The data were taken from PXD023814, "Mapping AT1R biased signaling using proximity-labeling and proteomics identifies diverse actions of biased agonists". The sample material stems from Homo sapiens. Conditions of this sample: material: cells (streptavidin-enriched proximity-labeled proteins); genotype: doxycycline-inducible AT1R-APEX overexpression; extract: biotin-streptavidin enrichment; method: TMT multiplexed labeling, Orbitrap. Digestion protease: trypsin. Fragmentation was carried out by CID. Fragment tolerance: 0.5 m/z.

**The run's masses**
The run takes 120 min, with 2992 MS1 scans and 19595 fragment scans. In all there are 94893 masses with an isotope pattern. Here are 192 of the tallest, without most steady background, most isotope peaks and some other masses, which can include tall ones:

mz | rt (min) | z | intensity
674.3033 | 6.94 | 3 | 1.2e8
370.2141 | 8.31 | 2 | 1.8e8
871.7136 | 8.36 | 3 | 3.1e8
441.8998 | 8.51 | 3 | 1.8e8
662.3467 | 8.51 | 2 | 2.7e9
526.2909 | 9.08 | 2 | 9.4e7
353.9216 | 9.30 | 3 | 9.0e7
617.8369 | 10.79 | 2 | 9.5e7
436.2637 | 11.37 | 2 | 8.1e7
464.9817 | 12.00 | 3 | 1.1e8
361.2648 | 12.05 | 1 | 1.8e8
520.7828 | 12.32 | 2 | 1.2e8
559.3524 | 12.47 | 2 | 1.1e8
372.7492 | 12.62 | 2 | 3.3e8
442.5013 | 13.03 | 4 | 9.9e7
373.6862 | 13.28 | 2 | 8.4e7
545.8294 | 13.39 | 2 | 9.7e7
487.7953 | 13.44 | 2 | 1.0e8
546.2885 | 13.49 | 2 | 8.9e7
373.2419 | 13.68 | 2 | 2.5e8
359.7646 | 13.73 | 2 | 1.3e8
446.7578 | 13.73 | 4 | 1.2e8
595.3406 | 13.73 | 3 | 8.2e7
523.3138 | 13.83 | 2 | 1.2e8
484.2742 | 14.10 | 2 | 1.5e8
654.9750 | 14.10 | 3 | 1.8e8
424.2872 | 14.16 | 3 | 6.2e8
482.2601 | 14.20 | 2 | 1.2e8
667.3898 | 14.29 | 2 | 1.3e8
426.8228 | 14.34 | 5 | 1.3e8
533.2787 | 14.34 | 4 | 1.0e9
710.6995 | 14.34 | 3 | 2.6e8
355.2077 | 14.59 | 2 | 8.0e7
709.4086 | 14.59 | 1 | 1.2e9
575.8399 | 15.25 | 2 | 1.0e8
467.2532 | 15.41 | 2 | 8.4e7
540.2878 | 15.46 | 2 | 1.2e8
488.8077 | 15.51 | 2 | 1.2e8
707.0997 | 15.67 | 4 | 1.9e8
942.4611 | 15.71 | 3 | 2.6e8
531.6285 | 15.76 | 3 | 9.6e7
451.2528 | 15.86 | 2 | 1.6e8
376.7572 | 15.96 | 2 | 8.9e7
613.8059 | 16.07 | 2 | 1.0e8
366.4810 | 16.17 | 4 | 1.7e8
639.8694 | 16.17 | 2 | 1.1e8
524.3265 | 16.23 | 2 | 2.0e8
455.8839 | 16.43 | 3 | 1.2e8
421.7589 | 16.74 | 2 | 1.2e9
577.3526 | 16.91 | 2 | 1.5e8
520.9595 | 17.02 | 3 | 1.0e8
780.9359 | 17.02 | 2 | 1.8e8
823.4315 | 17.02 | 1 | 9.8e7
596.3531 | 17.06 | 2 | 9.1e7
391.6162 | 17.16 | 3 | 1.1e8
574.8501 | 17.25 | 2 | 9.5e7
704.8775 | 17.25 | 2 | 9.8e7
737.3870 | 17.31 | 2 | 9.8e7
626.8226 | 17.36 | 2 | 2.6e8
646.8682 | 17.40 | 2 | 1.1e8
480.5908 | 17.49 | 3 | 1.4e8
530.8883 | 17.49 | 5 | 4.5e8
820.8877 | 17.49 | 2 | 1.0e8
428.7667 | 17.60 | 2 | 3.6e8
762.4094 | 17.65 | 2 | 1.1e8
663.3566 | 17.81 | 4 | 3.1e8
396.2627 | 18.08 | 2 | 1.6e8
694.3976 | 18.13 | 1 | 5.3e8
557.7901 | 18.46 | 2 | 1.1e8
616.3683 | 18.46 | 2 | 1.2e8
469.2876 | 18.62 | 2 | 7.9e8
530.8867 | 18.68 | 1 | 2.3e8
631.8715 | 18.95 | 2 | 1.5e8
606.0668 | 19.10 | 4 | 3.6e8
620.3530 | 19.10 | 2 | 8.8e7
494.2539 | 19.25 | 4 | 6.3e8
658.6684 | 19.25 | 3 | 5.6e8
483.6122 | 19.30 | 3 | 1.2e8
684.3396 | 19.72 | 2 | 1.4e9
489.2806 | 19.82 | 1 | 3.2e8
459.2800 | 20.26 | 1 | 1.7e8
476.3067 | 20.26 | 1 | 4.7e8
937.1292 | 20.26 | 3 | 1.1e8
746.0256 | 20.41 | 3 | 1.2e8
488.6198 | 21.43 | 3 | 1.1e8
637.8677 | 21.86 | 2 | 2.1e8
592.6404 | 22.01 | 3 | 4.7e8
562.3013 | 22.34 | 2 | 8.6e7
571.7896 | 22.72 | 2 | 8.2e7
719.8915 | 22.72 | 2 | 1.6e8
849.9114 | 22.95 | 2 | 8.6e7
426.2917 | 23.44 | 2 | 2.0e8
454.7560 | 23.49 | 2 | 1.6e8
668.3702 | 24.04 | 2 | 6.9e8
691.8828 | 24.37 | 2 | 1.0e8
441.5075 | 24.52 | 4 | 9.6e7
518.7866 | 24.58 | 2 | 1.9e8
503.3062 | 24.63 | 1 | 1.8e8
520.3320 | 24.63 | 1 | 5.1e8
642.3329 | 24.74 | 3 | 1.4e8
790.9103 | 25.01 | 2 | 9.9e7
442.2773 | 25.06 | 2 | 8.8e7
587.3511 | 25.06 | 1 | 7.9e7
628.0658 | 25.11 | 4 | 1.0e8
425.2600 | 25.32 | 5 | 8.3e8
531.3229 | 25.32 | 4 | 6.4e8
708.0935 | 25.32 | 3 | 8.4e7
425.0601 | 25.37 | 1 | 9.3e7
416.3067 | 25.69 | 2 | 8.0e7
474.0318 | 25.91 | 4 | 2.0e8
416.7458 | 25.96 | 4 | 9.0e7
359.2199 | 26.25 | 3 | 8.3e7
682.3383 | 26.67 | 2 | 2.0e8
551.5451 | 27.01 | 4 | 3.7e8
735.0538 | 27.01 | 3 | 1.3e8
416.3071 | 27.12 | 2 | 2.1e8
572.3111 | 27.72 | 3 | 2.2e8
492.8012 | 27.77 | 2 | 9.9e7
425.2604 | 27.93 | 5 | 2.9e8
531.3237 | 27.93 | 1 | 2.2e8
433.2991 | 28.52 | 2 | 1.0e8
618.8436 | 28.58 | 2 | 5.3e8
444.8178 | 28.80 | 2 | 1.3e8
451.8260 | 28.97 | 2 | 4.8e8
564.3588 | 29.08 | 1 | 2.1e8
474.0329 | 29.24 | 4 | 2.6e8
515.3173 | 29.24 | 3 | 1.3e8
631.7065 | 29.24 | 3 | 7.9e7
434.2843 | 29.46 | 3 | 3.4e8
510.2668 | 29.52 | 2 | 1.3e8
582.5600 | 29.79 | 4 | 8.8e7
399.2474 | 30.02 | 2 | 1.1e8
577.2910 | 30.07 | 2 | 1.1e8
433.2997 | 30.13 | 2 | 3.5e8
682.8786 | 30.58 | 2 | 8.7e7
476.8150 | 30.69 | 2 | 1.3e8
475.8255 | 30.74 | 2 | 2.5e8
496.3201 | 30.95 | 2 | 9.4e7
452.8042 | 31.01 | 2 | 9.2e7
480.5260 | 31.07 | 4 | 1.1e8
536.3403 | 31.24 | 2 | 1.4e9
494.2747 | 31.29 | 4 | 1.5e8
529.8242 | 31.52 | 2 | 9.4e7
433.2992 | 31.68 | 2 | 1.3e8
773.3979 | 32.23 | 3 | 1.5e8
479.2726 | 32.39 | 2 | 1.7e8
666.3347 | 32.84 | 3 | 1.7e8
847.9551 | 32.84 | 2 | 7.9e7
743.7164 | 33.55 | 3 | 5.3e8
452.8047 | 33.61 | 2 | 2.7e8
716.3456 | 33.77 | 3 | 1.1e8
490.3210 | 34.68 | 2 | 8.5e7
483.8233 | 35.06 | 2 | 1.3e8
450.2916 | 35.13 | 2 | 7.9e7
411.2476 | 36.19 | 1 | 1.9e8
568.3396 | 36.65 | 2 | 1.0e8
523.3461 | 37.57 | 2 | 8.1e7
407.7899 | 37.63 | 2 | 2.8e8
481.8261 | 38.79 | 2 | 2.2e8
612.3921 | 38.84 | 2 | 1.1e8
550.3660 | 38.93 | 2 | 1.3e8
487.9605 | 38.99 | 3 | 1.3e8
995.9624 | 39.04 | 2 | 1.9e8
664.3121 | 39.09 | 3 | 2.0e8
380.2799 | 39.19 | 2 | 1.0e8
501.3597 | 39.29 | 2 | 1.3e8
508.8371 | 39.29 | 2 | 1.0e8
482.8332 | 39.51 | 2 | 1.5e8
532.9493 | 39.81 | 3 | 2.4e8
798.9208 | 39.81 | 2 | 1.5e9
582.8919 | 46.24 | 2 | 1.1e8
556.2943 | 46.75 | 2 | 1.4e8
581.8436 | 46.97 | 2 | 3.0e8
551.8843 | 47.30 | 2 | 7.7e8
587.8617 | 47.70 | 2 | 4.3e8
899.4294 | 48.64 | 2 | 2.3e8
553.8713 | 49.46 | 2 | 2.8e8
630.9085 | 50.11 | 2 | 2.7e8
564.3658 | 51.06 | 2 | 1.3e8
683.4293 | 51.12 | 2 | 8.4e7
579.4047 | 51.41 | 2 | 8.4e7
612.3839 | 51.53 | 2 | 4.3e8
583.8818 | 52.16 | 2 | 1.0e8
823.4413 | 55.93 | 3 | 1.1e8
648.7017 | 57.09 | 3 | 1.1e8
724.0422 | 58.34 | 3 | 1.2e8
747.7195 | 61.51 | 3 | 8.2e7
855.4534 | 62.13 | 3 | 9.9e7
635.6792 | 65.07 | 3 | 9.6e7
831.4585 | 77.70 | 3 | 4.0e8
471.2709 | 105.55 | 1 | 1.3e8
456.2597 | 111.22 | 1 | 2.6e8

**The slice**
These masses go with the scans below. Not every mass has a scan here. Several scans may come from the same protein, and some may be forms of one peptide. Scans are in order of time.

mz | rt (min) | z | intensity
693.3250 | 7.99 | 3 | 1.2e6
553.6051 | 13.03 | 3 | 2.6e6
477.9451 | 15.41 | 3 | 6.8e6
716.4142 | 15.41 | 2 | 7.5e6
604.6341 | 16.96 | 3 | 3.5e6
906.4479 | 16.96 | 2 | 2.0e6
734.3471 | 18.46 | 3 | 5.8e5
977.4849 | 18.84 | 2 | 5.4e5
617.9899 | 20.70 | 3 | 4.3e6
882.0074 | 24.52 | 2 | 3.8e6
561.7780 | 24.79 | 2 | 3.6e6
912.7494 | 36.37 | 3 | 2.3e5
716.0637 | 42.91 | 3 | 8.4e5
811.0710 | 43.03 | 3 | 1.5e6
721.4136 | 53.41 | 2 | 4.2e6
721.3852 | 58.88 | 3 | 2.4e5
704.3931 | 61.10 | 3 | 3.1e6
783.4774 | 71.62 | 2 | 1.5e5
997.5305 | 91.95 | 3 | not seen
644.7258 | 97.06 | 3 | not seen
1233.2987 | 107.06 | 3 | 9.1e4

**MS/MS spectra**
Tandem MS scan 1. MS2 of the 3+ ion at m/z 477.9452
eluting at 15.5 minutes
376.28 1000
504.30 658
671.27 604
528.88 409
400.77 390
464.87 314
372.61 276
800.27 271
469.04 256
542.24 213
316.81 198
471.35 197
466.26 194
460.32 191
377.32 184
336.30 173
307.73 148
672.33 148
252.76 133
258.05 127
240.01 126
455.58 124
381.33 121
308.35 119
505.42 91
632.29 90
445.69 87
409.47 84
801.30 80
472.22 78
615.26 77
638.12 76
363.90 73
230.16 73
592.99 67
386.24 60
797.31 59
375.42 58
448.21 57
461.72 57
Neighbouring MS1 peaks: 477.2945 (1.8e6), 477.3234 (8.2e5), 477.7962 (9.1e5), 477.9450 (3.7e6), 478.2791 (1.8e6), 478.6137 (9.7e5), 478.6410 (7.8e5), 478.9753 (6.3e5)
Likeliest peptide: [+229.1629]-LQAEEQQK[+229.1629]
Reliability: very high, 99%
From: Vang-like protein 1 (VANGL1, Q8TAA9)
Peak identities:
376.28 1000 <y1>
504.30 658 <y2>
671.27 604 <b4>
528.88 409 <b7^2>
400.77 390 <b5^2>
464.87 314 <b6^2>
372.61 276 <?>
800.27 271 <b5>
469.04 256 <?>
542.24 213 <b3>
316.81 198 <y3^2>
471.35 197 <b2>
466.26 194 <?>
460.32 191 <?>
377.32 184 <y1 13C>
336.30 173 <b4^2>
307.73 148 <?>
672.33 148 <b4 13C>
252.76 133 <y2^2>
258.05 127 <?>
240.01 126 <?>
455.58 124 <?>
381.33 121 <y4^2>
308.35 119 <?>
505.42 91 <y2 13C>
632.29 90 <y3>
445.69 87 <y5^2>
409.47 84 <?>
801.30 80 <b5 13C>
472.22 78 <b2 13C>
615.26 77 <y3-NH3>
638.12 76 <?>
363.90 73 <?>
230.16 73 <?>
592.99 67 <?>
386.24 60 <?>
797.31 59 <?>
375.42 58 <?>
448.21 57 <?>
461.72 57 <?>

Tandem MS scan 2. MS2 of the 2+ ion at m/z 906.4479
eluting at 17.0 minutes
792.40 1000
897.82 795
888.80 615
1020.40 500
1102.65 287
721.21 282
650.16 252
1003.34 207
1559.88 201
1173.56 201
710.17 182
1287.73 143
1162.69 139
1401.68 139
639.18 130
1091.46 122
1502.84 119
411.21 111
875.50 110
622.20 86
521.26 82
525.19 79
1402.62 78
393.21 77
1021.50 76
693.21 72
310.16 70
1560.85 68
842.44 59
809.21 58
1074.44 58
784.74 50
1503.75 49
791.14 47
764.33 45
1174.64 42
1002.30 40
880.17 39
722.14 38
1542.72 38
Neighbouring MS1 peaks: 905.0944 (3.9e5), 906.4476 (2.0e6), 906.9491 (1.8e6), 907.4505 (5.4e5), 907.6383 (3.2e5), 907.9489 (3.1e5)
Likeliest peptide: [+229.1629]-YQEAAPNVANNTGPH
Reliability: very high, 99%
From: Catenin delta-1 (CTNND1, O60716)
Peak identities:
792.40 1000 <b5>
897.82 795 <p-H2O^2>
888.80 615 <?>
1020.40 500 <y10>
1102.65 287 <b8>
721.21 282 <b4>
650.16 252 <b3>
1003.34 207 <b7 or y10-NH3>
1559.88 201 <b13>
1173.56 201 <b9>
710.17 182 <y7>
1287.73 143 <b10>
1162.69 139 <y12>
1401.68 139 <b11>
639.18 130 <y6>
1091.46 122 <y11>
1502.84 119 <b12>
411.21 111 <y4>
875.50 110 <?>
622.20 86 <a3 or y6-NH3>
521.26 82 <b2>
525.19 79 <y5>
1402.62 78 <?>
393.21 77 <?>
1021.50 76 <y10 13C>
693.21 72 <?>
310.16 70 <y3>
1560.85 68 <b13 13C>
842.44 59 <?>
809.21 58 <y8>
1074.44 58 <?>
784.74 50 <?>
1503.75 49 <b12 13C>
791.14 47 <?>
764.33 45 <a5>
1174.64 42 <b9 13C>
1002.30 40 <y10-H2O>
880.17 39 <?>
722.14 38 <b4 13C>
1542.72 38 <b13-NH3>

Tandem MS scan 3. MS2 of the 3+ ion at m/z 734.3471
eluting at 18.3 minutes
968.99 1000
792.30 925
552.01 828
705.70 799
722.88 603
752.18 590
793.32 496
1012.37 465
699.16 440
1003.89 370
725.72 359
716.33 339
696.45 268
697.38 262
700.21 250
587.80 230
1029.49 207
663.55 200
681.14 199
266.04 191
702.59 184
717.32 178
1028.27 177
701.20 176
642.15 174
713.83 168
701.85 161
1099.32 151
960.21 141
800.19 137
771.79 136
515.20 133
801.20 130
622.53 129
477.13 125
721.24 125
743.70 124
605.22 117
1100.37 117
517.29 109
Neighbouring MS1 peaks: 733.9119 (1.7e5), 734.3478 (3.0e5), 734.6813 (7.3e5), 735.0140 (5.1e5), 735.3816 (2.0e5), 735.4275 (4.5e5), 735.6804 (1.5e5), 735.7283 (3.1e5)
Against scan 2, this peptide measures about 389.14 Da heavier. Recurring here: that scan's b4 and b5. Shifted by that mass: scan 2's y3 to 699.16 (y7 here), y4 to 800.19 (y8 here), y6 to 1028.27 (y10 here), y7 to 1099.32 (y11 here).
Likeliest peptide: [+229.1629]-YQEAAPNVANNTGPHAASC[+57.0215]
Reliability: very high, 99%
From: Catenin delta-1 (CTNND1, O60716)
Peak identities:
968.99 1000 <?>
792.30 925 <b5>
552.01 828 <?>
705.70 799 <y14^2>
722.88 603 <?>
752.18 590 <b12^2>
793.32 496 <b5 13C>
1012.37 465 <b18^2>
699.16 440 <y7>
1003.89 370 <?>
725.72 359 <?>
716.33 339 <?>
696.45 268 <y14-H2O^2>
697.38 262 <?>
700.21 250 <y7 13C>
587.80 230 <b9^2>
1029.49 207 <?>
663.55 200 <?>
681.14 199 <y7-H2O>
266.04 191 <y2>
702.59 184 <?>
717.32 178 <?>
1028.27 177 <y10>
701.20 176 <?>
642.15 174 <y6>
713.83 168 <?>
701.85 161 <b11^2>
1099.32 151 <y11>
960.21 141 <?>
800.19 137 <y8>
771.79 136 <?>
515.20 133 <y10^2>
801.20 130 <?>
622.53 129 <?>
477.13 125 <?>
721.24 125 <b4>
743.70 124 <?>
605.22 117 <?>
1100.37 117 <y11 13C>
517.29 109 <?>

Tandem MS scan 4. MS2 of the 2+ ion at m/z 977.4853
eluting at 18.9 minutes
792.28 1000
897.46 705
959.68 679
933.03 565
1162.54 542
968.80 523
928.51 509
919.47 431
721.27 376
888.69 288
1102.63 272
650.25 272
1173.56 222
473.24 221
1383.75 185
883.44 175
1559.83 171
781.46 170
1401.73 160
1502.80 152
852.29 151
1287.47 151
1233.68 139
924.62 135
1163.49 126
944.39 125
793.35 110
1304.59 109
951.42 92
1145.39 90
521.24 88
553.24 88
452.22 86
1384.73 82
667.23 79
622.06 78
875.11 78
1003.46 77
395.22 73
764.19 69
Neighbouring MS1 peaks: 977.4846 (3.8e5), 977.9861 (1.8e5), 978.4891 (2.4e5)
Against scan 2, the neutral mass is about 142.07 Da heavier. Shared peaks include that scan's b3, b4, b5, b8, b9, b11, b12 and b13. Shifted by that mass: scan 2's y3 to 452.22 (y5 here), y4 to 553.24 (y6 here), y5 to 667.23 (y7 here), y7 to 852.29 (y9 here), y8 to 951.42 (y10 here).
Likeliest peptide: [+229.1629]-YQEAAPNVANNTGPHAA
Reliability: very high, 99%
From: Catenin delta-1 (CTNND1, O60716)
Peak identities:
792.28 1000 <b5>
897.46 705 <b15^2>
959.68 679 <?>
933.03 565 <b16^2>
1162.54 542 <y12>
968.80 523 <p-H2O^2>
928.51 509 <?>
919.47 431 <?>
721.27 376 <b4>
888.69 288 <?>
1102.63 272 <b8>
650.25 272 <b3>
1173.56 222 <b9>
473.24 221 <?>
1383.75 185 <b11-H2O>
883.44 175 <?>
1559.83 171 <b13>
781.46 170 <y8 or y16^2>
1401.73 160 <b11>
1502.80 152 <b12>
852.29 151 <y9>
1287.47 151 <b10 or y14-NH3>
1233.68 139 <y13>
924.62 135 <?>
1163.49 126 <y12 13C>
944.39 125 <?>
793.35 110 <b5 13C>
1304.59 109 <y14>
951.42 92 <y10>
1145.39 90 <?>
521.24 88 <b2>
553.24 88 <y6>
452.22 86 <y5>
1384.73 82 <?>
667.23 79 <y7>
622.06 78 <?>
875.11 78 <?>
1003.46 77 <b7>
395.22 73 <y4>
764.19 69 <?>

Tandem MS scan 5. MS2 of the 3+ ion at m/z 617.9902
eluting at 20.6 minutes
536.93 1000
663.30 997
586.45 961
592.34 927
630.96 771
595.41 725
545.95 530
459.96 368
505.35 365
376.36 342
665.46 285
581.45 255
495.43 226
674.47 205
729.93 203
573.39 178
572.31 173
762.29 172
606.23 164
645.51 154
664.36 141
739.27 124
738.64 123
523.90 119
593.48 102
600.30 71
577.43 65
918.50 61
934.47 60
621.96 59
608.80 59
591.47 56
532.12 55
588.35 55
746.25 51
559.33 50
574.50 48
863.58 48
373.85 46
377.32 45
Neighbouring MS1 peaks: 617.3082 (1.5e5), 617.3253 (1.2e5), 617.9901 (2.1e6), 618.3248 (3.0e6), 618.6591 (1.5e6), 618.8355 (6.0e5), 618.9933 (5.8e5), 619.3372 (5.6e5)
Likeliest peptide: [+229.1629]-MAAMAVGGAGGSRVSSGR selected as M+1
Reliability: moderate, 70%
Close rivals: something else, very low, 30%
From: Protein arginine N-methyltransferase 5 (PRMT5, O14744), if the peptide is right
Peak identities:
536.93 1000 <?>
663.30 997 <?>
586.45 961 <?>
592.34 927 <?>
630.96 771 <?>
595.41 725 <?>
545.95 530 <?>
459.96 368 <?>
505.35 365 <y5>
376.36 342 <?>
665.46 285 <?>
581.45 255 <?>
495.43 226 <b9^2>
674.47 205 <?>
729.93 203 <?>
573.39 178 <?>
572.31 173 <?>
762.29 172 <?>
606.23 164 <a4>
645.51 154 <?>
664.36 141 <?>
739.27 124 <?>
738.64 123 <?>
523.90 119 <b10^2>
593.48 102 <?>
600.30 71 <y14-H2O^2>
577.43 65 <?>
918.50 61 <b8>
934.47 60 <?>
621.96 59 <?>
608.80 59 <?>
591.47 56 <?>
532.12 55 <?>
588.35 55 <?>
746.25 51 <?>
559.33 50 <?>
574.50 48 <?>
863.58 48 <?>
373.85 46 <?>
377.32 45 <?>

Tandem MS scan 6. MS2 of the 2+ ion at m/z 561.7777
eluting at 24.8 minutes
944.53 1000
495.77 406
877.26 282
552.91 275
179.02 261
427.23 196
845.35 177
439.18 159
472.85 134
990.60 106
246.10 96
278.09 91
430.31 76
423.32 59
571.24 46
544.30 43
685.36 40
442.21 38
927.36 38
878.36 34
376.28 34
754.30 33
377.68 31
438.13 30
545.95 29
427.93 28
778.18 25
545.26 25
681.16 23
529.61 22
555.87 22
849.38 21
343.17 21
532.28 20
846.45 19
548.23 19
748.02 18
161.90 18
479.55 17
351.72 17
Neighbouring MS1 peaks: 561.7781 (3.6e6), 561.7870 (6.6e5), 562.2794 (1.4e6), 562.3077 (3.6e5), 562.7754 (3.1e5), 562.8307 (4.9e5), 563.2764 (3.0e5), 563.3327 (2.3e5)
Likeliest peptide: [+229.1629]-LVENC[+57.0215]VC[+57.0215]
Reliability: very high, 99%
From: Catenin delta-1 (CTNND1, O60716)
Peak identities:
944.53 1000 <b6>
495.77 406 <?>
877.26 282 <?>
552.91 275 <p-H2O^2>
179.02 261 <y1>
427.23 196 <?>
845.35 177 <b5>
439.18 159 <?>
472.85 134 <?>
990.60 106 <?>
246.10 96 <?>
278.09 91 <y2>
430.31 76 <?>
423.32 59 <?>
571.24 46 <b3>
544.30 43 <?>
685.36 40 <b4>
442.21 38 <b2>
927.36 38 <b6-NH3>
878.36 34 <?>
376.28 34 <?>
754.30 33 <?>
377.68 31 <?>
438.13 30 <y3>
545.95 29 <?>
427.93 28 <?>
778.18 25 <?>
545.26 25 <?>
681.16 23 <y5>
529.61 22 <?>
555.87 22 <?>
849.38 21 <?>
343.17 21 <b1>
532.28 20 <?>
846.45 19 <b5 13C>
548.23 19 <?>
748.02 18 <?>
161.90 18 <?>
479.55 17 <?>
351.72 17 <?>

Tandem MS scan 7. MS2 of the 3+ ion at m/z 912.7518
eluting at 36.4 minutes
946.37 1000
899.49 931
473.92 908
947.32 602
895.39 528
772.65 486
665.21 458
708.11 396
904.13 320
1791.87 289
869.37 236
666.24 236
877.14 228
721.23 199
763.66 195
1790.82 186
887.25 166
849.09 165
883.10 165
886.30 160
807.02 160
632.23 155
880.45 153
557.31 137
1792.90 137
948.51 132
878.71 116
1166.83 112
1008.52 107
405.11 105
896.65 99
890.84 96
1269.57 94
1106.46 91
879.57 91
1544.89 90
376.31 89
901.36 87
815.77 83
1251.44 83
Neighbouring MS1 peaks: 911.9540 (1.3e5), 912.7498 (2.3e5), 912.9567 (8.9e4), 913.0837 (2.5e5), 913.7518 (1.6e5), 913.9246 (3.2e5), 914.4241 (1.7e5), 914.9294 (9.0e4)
Likeliest peptide: [+229.1629]-SQYLSAEENYESC[+57.0215]PPSPYTER
Reliability: very high, 99%
From: Low-density lipoprotein receptor-related protein 6 (LRP6, O75581)
Peak identities:
946.37 1000 <y8>
899.49 931 <?>
473.92 908 <y8^2>
947.32 602 <y8 13C>
895.39 528 <?>
772.65 486 <b11^2>
665.21 458 <y5>
708.11 396 <b10^2>
904.13 320 <?>
1791.87 289 <?>
869.37 236 <?>
666.24 236 <y5 13C>
877.14 228 <?>
721.23 199 <b4>
763.66 195 <b11-H2O^2 or b11-NH3^2>
1790.82 186 <b13>
887.25 166 <b13-H2O^2 or b13-NH3^2>
849.09 165 <y7>
883.10 165 <?>
886.30 160 <?>
807.02 160 <b12-H2O^2>
632.23 155 <?>
880.45 153 <?>
557.31 137 <?>
1792.90 137 <?>
948.51 132 <?>
878.71 116 <?>
1166.83 112 <b18^2>
1008.52 107 <b7 or y17^2>
405.11 105 <y3>
896.65 99 <?>
890.84 96 <?>
1269.57 94 <?>
1106.46 91 <y9>
879.57 91 <?>
1544.89 90 <?>
376.31 89 <?>
901.36 87 <?>
815.77 83 <b12^2>
1251.44 83 <b9>

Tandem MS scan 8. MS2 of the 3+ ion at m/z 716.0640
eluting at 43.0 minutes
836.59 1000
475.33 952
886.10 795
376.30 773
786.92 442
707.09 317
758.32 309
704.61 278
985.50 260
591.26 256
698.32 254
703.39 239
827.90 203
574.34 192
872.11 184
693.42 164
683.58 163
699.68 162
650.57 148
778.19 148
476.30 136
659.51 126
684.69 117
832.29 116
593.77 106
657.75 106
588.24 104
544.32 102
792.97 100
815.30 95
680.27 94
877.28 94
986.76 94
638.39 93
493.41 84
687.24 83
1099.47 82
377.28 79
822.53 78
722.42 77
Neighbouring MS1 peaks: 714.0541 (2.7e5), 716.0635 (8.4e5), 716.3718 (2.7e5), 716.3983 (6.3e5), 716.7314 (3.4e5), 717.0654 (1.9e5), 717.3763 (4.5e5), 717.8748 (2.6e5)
Likeliest peptide: [+229.1629]-SNIDVNINSQEEVVK[+229.1629]
Reliability: very high, 99%
From: Band 4.1-like protein 5 (EPB41L5, Q9HCM4)
Peak identities:
836.59 1000 <b13^2>
475.33 952 <y2>
886.10 795 <b14^2>
376.30 773 <y1>
786.92 442 <b12^2>
707.09 317 <?>
758.32 309 <b5>
704.61 278 <?>
985.50 260 <b7>
591.26 256 <?>
698.32 254 <?>
703.39 239 <y4>
827.90 203 <?>
574.34 192 <y3>
872.11 184 <?>
693.42 164 <?>
683.58 163 <?>
699.68 162 <?>
650.57 148 <?>
778.19 148 <?>
476.30 136 <y2 13C>
659.51 126 <?>
684.69 117 <?>
832.29 116 <y5>
593.77 106 <b9^2>
657.75 106 <b10^2>
588.24 104 <?>
544.32 102 <b3>
792.97 100 <y12-H2O^2>
815.30 95 <?>
680.27 94 <?>
877.28 94 <?>
986.76 94 <?>
638.39 93 <?>
493.41 84 <b7^2>
687.24 83 <?>
1099.47 82 <b8>
377.28 79 <y1 13C>
822.53 78 <?>
722.42 77 <b11^2>

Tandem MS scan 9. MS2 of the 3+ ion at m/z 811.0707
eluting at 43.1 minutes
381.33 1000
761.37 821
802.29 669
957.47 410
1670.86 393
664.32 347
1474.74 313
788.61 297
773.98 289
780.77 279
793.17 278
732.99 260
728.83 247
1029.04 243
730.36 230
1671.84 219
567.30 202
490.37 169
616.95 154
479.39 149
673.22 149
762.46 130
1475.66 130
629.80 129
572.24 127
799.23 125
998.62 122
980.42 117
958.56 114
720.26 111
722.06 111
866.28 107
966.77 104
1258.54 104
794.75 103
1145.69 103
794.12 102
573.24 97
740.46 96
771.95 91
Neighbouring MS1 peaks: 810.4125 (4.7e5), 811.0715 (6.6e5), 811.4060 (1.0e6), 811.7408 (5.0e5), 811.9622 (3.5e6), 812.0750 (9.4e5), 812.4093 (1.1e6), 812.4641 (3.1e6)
Likeliest peptide: [+229.1629]-GYTSDLNYDSEPVPPPPTPR
Reliability: high, 90%
From: Low-density lipoprotein receptor-related protein 6 (LRP6, O75581)
Peak identities:
381.33 1000 <y7^2>
761.37 821 <y7>
802.29 669 <?>
957.47 410 <y9>
1670.86 393 <b13>
664.32 347 <y6>
1474.74 313 <b11>
788.61 297 <?>
773.98 289 <?>
780.77 279 <?>
793.17 278 <?>
732.99 260 <?>
728.83 247 <b11-H2O^2>
1029.04 243 <?>
730.36 230 <?>
1671.84 219 <b13 13C>
567.30 202 <y5>
490.37 169 <?>
616.95 154 <?>
479.39 149 <y9^2>
673.22 149 <b10^2>
762.46 130 <y7 13C>
1475.66 130 <b11 13C>
629.80 129 <b9^2>
572.24 127 <b8^2>
799.23 125 <?>
998.62 122 <?>
980.42 117 <b7>
958.56 114 <y9 13C>
720.26 111 <?>
722.06 111 <?>
866.28 107 <b6>
966.77 104 <?>
1258.54 104 <b9>
794.75 103 <?>
1145.69 103 <?>
794.12 102 <?>
573.24 97 <?>
740.46 96 <?>
771.95 91 <?>

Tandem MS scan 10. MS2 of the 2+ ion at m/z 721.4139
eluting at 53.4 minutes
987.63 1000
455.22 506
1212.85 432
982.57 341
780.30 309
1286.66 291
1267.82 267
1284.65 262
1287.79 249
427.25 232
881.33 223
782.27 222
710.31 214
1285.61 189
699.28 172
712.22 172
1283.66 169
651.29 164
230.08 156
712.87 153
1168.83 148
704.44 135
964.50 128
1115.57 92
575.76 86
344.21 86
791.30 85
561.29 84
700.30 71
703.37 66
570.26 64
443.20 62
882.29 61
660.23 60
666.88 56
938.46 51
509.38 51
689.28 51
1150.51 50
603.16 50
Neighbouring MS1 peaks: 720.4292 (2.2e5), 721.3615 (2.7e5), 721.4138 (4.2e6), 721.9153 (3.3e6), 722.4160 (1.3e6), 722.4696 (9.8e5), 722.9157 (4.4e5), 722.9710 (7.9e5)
Likeliest peptide: [+229.1629]-PQPVMVTWVR
Reliability: very high, 99%
From: Cell adhesion molecule 1 (CADM1, Q9BY67)
Peak identities:
987.63 1000 <y8>
455.22 506 <b2>
1212.85 432 <?>
982.57 341 <b7>
780.30 309 <?>
1286.66 291 <?>
1267.82 267 <b9>
1284.65 262 <?>
1287.79 249 <?>
427.25 232 <a2>
881.33 223 <b6>
782.27 222 <b5>
710.31 214 <?>
1285.61 189 <?>
699.28 172 <?>
712.22 172 <p-H2O^2>
1283.66 169 <?>
651.29 164 <b4>
230.08 156 <?>
712.87 153 <?>
1168.83 148 <b8>
704.44 135 <?>
964.50 128 <b7-H2O>
1115.57 92 <y9>
575.76 86 <?>
344.21 86 <?>
791.30 85 <y6>
561.29 84 <y4>
700.30 71 <?>
703.37 66 <?>
570.26 64 <?>
443.20 62 <y3-NH3>
882.29 61 <b6 13C>
660.23 60 <y5>
666.88 56 <?>
938.46 51 <?>
509.38 51 <?>
689.28 51 <?>
1150.51 50 <b8-H2O>
603.16 50 <?>

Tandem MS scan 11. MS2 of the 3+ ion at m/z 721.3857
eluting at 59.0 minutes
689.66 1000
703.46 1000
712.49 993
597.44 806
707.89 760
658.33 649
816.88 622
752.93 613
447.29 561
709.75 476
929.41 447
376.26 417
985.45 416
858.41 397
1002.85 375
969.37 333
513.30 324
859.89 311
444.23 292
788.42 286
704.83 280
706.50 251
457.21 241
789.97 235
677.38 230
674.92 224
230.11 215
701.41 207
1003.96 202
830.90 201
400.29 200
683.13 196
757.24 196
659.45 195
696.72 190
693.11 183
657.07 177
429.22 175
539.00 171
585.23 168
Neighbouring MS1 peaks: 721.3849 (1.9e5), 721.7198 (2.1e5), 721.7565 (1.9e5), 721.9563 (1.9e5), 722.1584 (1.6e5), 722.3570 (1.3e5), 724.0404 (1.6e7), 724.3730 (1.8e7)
Likeliest peptide: [+229.1629]-VDVDVPDVNIEGPDAK[+229.1629] with a sodium ion in place of a proton (+21.982 Da); the site is not settled
Reliability: low, 40%
Close rivals: something else, low, 60%
From: Neuroblast differentiation-associated protein AHNAK (AHNAK, Q09666), if the peptide is right
Peak identities:
689.66 1000 <?>
703.46 1000 <y11^2>
712.49 993 <?>
597.44 806 <y9^2>
707.89 760 <?>
658.33 649 <b4>
816.88 622 <?>
752.93 613 <y12^2>
447.29 561 <y2>
709.75 476 <?>
929.41 447 <?>
376.26 417 <y1>
985.45 416 <?>
858.41 397 <b14^2>
1002.85 375 <?>
969.37 333 <b7>
513.30 324 <?>
859.89 311 <y14^2>
444.23 292 <b2>
788.42 286 <?>
704.83 280 <?>
706.50 251 <?>
457.21 241 <?>
789.97 235 <b13^2>
677.38 230 <?>
674.92 224 <?>
230.11 215 <?>
701.41 207 <?>
1003.96 202 <?>
830.90 201 <?>
400.29 200 <?>
683.13 196 <?>
757.24 196 <?>
659.45 195 <b4 13C>
696.72 190 <?>
693.11 183 <?>
657.07 177 <?>
429.22 175 <y2-H2O>
539.00 171 <y8-H2O^2>
585.23 168 <?>

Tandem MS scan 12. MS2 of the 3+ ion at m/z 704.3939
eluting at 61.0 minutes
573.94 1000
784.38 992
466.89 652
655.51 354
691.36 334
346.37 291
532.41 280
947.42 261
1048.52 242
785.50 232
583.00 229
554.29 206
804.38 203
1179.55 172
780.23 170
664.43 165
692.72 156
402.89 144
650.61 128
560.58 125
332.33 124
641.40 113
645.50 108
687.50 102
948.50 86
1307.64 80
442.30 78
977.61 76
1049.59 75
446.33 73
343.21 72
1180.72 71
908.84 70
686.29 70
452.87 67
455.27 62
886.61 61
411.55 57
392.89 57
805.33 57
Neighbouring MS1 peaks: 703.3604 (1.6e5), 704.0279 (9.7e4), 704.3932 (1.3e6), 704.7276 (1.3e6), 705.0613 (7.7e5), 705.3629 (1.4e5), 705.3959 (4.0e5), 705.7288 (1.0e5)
Likeliest peptide: [+229.1629]-PQVHIQMTYPLQGLTR
Reliability: very high, 99%
From: Cell adhesion molecule 1 (CADM1, Q9BY67)
Peak identities:
573.94 1000 <b8-H2O^2>
784.38 992 <y7>
466.89 652 <b6^2>
655.51 354 <b9-H2O^2>
691.36 334 <b4>
346.37 291 <b4^2>
532.41 280 <b7^2>
947.42 261 <y8>
1048.52 242 <y9>
785.50 232 <y7 13C>
583.00 229 <b8^2>
554.29 206 <b3>
804.38 203 <b5>
1179.55 172 <y10>
780.23 170 <?>
664.43 165 <b9^2>
692.72 156 <?>
402.89 144 <b5^2>
650.61 128 <?>
560.58 125 <?>
332.33 124 <?>
641.40 113 <?>
645.50 108 <y11-H2O^2>
687.50 102 <y6>
948.50 86 <y8 13C>
1307.64 80 <y11>
442.30 78 <?>
977.61 76 <?>
1049.59 75 <y9 13C>
446.33 73 <y4>
343.21 72 <?>
1180.72 71 <y10 13C>
908.84 70 <?>
686.29 70 <?>
452.87 67 <?>
455.27 62 <b2>
886.61 61 <?>
411.55 57 <?>
392.89 57 <y7^2>
805.33 57 <b5 13C>

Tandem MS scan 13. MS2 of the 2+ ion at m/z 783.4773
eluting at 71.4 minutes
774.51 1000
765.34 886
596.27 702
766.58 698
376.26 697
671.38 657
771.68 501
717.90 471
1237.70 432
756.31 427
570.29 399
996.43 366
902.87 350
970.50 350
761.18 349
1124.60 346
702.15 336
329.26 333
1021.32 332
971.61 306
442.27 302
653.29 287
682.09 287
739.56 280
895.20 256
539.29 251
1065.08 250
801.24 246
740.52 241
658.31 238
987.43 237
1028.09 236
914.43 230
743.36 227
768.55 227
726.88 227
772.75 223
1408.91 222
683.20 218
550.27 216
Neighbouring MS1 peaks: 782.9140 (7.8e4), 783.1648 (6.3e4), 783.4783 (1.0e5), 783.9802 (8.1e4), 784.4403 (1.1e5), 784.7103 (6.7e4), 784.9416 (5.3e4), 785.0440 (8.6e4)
Likeliest peptide: [+229.1629]-VLQTIWGYK[+229.1629]
Reliability: very high, 99%
From: Catenin delta-1 (CTNND1, O60716)
Peak identities:
774.51 1000 <p-H2O^2>
765.34 886 <?>
596.27 702 <y3>
766.58 698 <?>
376.26 697 <y1>
671.38 657 <b4>
771.68 501 <?>
717.90 471 <?>
1237.70 432 <y8>
756.31 427 <?>
570.29 399 <b3>
996.43 366 <y6>
902.87 350 <?>
970.50 350 <b6>
761.18 349 <?>
1124.60 346 <y7>
702.15 336 <?>
329.26 333 <b1>
1021.32 332 <?>
971.61 306 <?>
442.27 302 <b2>
653.29 287 <b4-H2O>
682.09 287 <?>
739.56 280 <?>
895.20 256 <?>
539.29 251 <y2>
1065.08 250 <?>
801.24 246 <?>
740.52 241 <?>
658.31 238 <?>
987.43 237 <?>
1028.09 236 <?>
914.43 230 <?>
743.36 227 <?>
768.55 227 <?>
726.88 227 <?>
772.75 223 <?>
1408.91 222 <?>
683.20 218 <?>
550.27 216 <?>

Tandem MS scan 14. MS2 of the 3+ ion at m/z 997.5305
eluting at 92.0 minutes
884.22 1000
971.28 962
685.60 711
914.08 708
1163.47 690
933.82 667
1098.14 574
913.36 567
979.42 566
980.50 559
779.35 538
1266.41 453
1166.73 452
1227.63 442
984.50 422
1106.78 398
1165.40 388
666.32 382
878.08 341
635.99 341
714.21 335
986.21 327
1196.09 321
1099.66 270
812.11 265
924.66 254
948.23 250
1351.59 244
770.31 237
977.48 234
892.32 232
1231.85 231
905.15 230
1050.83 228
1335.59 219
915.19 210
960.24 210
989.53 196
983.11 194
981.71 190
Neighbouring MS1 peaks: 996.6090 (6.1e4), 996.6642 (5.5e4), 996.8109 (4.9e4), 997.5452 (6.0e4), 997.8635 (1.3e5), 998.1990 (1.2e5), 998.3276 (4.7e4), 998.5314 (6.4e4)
Likeliest peptide: [+229.1629]-GLHLYGTQGNVGLTNAWSIIQTDFR
Reliability: very high, 99%
From: Tetraspanin-4 (TSPAN4, O14817)
Peak identities:
884.22 1000 <?>
971.28 962 <?>
685.60 711 <b11^2>
914.08 708 <?>
1163.47 690 <b20^2>
933.82 667 <?>
1098.14 574 <?>
913.36 567 <b16^2>
979.42 566 <y8>
980.50 559 <?>
779.35 538 <y6>
1266.41 453 <?>
1166.73 452 <?>
1227.63 442 <y22^2 or b21^2>
984.50 422 <?>
1106.78 398 <b19^2>
1165.40 388 <y9>
666.32 382 <y5>
878.08 341 <b15^2>
635.99 341 <b10^2>
714.21 335 <b12^2>
986.21 327 <?>
1196.09 321 <?>
1099.66 270 <b8>
812.11 265 <?>
924.66 254 <?>
948.23 250 <?>
1351.59 244 <b11-H2O>
770.31 237 <b13^2>
977.48 234 <?>
892.32 232 <y7>
1231.85 231 <?>
905.15 230 <?>
1050.83 228 <?>
1335.59 219 <b23^2>
915.19 210 <?>
960.24 210 <?>
989.53 196 <?>
983.11 194 <?>
981.71 190 <?>

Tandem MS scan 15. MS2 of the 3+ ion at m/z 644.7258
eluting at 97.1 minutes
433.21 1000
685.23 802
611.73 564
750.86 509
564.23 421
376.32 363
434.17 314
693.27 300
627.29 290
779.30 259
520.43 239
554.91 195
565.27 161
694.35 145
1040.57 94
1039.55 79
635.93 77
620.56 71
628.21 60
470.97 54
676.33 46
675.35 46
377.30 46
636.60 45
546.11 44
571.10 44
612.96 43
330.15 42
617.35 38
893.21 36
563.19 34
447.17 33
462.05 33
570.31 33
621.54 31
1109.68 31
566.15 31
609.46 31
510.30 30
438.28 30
Likeliest peptide: [+229.1629]-IQVLGSLVSLEMGK[+229.1629]
Reliability: very high, 99%
From: Alpha-aminoadipic semialdehyde dehydrogenase (ALDH7A1, P49419)
Peak identities:
433.21 1000 <y2>
685.23 802 <b11^2>
611.73 564 <?>
750.86 509 <b12^2>
564.23 421 <y3>
376.32 363 <y1>
434.17 314 <y2 13C>
693.27 300 <y4>
627.29 290 <?>
779.30 259 <b13^2>
520.43 239 <b8^2>
554.91 195 <b9-H2O^2>
565.27 161 <y3 13C>
694.35 145 <y4 13C>
1040.57 94 <?>
1039.55 79 <b8>
635.93 77 <?>
620.56 71 <?>
628.21 60 <?>
470.97 54 <?>
676.33 46 <?>
675.35 46 <y4-H2O>
377.30 46 <y1 13C>
636.60 45 <?>
546.11 44 <?>
571.10 44 <?>
612.96 43 <?>
330.15 42 <?>
617.35 38 <?>
893.21 36 <?>
563.19 34 <?>
447.17 33 <y6^2>
462.05 33 <?>
570.31 33 <b3>
621.54 31 <?>
1109.68 31 <?>
566.15 31 <?>
609.46 31 <?>
510.30 30 <?>
438.28 30 <?>

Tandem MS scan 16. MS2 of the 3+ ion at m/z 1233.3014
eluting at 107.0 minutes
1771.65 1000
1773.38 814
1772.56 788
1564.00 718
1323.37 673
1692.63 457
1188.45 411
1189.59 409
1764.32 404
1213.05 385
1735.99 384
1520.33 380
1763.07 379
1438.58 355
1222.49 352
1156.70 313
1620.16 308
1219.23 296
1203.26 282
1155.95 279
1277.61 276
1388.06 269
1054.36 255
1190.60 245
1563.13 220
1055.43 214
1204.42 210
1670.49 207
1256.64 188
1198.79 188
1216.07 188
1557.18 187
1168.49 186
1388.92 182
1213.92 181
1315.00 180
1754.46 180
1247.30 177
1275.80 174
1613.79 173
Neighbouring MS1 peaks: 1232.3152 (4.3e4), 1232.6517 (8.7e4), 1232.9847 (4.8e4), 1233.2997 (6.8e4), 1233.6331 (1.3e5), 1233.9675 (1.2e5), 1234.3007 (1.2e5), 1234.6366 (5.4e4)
Likeliest peptide: not identified

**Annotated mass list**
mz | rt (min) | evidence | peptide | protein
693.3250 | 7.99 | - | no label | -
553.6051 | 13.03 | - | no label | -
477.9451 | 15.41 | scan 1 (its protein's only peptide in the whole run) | [+229.1629]-LQAEEQQK[+229.1629] | VANGL1 (rests on one peptide)
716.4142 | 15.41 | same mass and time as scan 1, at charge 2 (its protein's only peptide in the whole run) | [+229.1629]-LQAEEQQK[+229.1629] | VANGL1 (rests on one peptide)
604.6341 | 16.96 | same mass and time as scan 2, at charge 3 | [+229.1629]-YQEAAPNVANNTGPH | CTNND1
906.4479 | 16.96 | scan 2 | [+229.1629]-YQEAAPNVANNTGPH | CTNND1
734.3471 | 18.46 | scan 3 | [+229.1629]-YQEAAPNVANNTGPHAASC[+57.0215] | CTNND1
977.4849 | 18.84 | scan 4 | [+229.1629]-YQEAAPNVANNTGPHAA | CTNND1
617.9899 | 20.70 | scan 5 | [+229.1629]-MAAMAVGGAGGSRVSSGR selected as M+1 (uncertain) | PRMT5, if the peptide is right
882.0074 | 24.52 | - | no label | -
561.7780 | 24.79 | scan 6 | [+229.1629]-LVENC[+57.0215]VC[+57.0215] | CTNND1
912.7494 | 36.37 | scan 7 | [+229.1629]-SQYLSAEENYESC[+57.0215]PPSPYTER | LRP6
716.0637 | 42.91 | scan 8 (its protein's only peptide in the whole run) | [+229.1629]-SNIDVNINSQEEVVK[+229.1629] | EPB41L5 (rests on one peptide)
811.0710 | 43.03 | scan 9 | [+229.1629]-GYTSDLNYDSEPVPPPPTPR | LRP6
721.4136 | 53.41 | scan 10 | [+229.1629]-PQPVMVTWVR | CADM1
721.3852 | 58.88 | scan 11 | [+229.1629]-VDVDVPDVNIEGPDAK[+229.1629] with a sodium ion in place of a proton (+21.982 Da) (unlocalised) (only a guess) | AHNAK, if the peptide is right
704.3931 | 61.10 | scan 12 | [+229.1629]-PQVHIQMTYPLQGLTR | CADM1
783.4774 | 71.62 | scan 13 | [+229.1629]-VLQTIWGYK[+229.1629] | CTNND1
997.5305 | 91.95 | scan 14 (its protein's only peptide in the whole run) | [+229.1629]-GLHLYGTQGNVGLTNAWSIIQTDFR | TSPAN4 (rests on one peptide)
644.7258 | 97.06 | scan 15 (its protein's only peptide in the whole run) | [+229.1629]-IQVLGSLVSLEMGK[+229.1629] | ALDH7A1 (rests on one peptide)
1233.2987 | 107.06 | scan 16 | no label | -

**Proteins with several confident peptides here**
- Scans 2, 3, 4, 6 and 13: 5 peptides of Catenin delta-1 (CTNND1, O60716). These scans cover residues 575-581, 600-618 and 825-833 of its 968 residues.
- Scans 7 and 9: 2 peptides of Low-density lipoprotein receptor-related protein 6 (LRP6, O75581). These scans cover residues 1555-1595 of its 1613 residues.
- Scans 10 and 12: 2 peptides of Cell adhesion molecule 1 (CADM1, Q9BY67). These scans cover residues 243-258 and 273-282 of its 442 residues.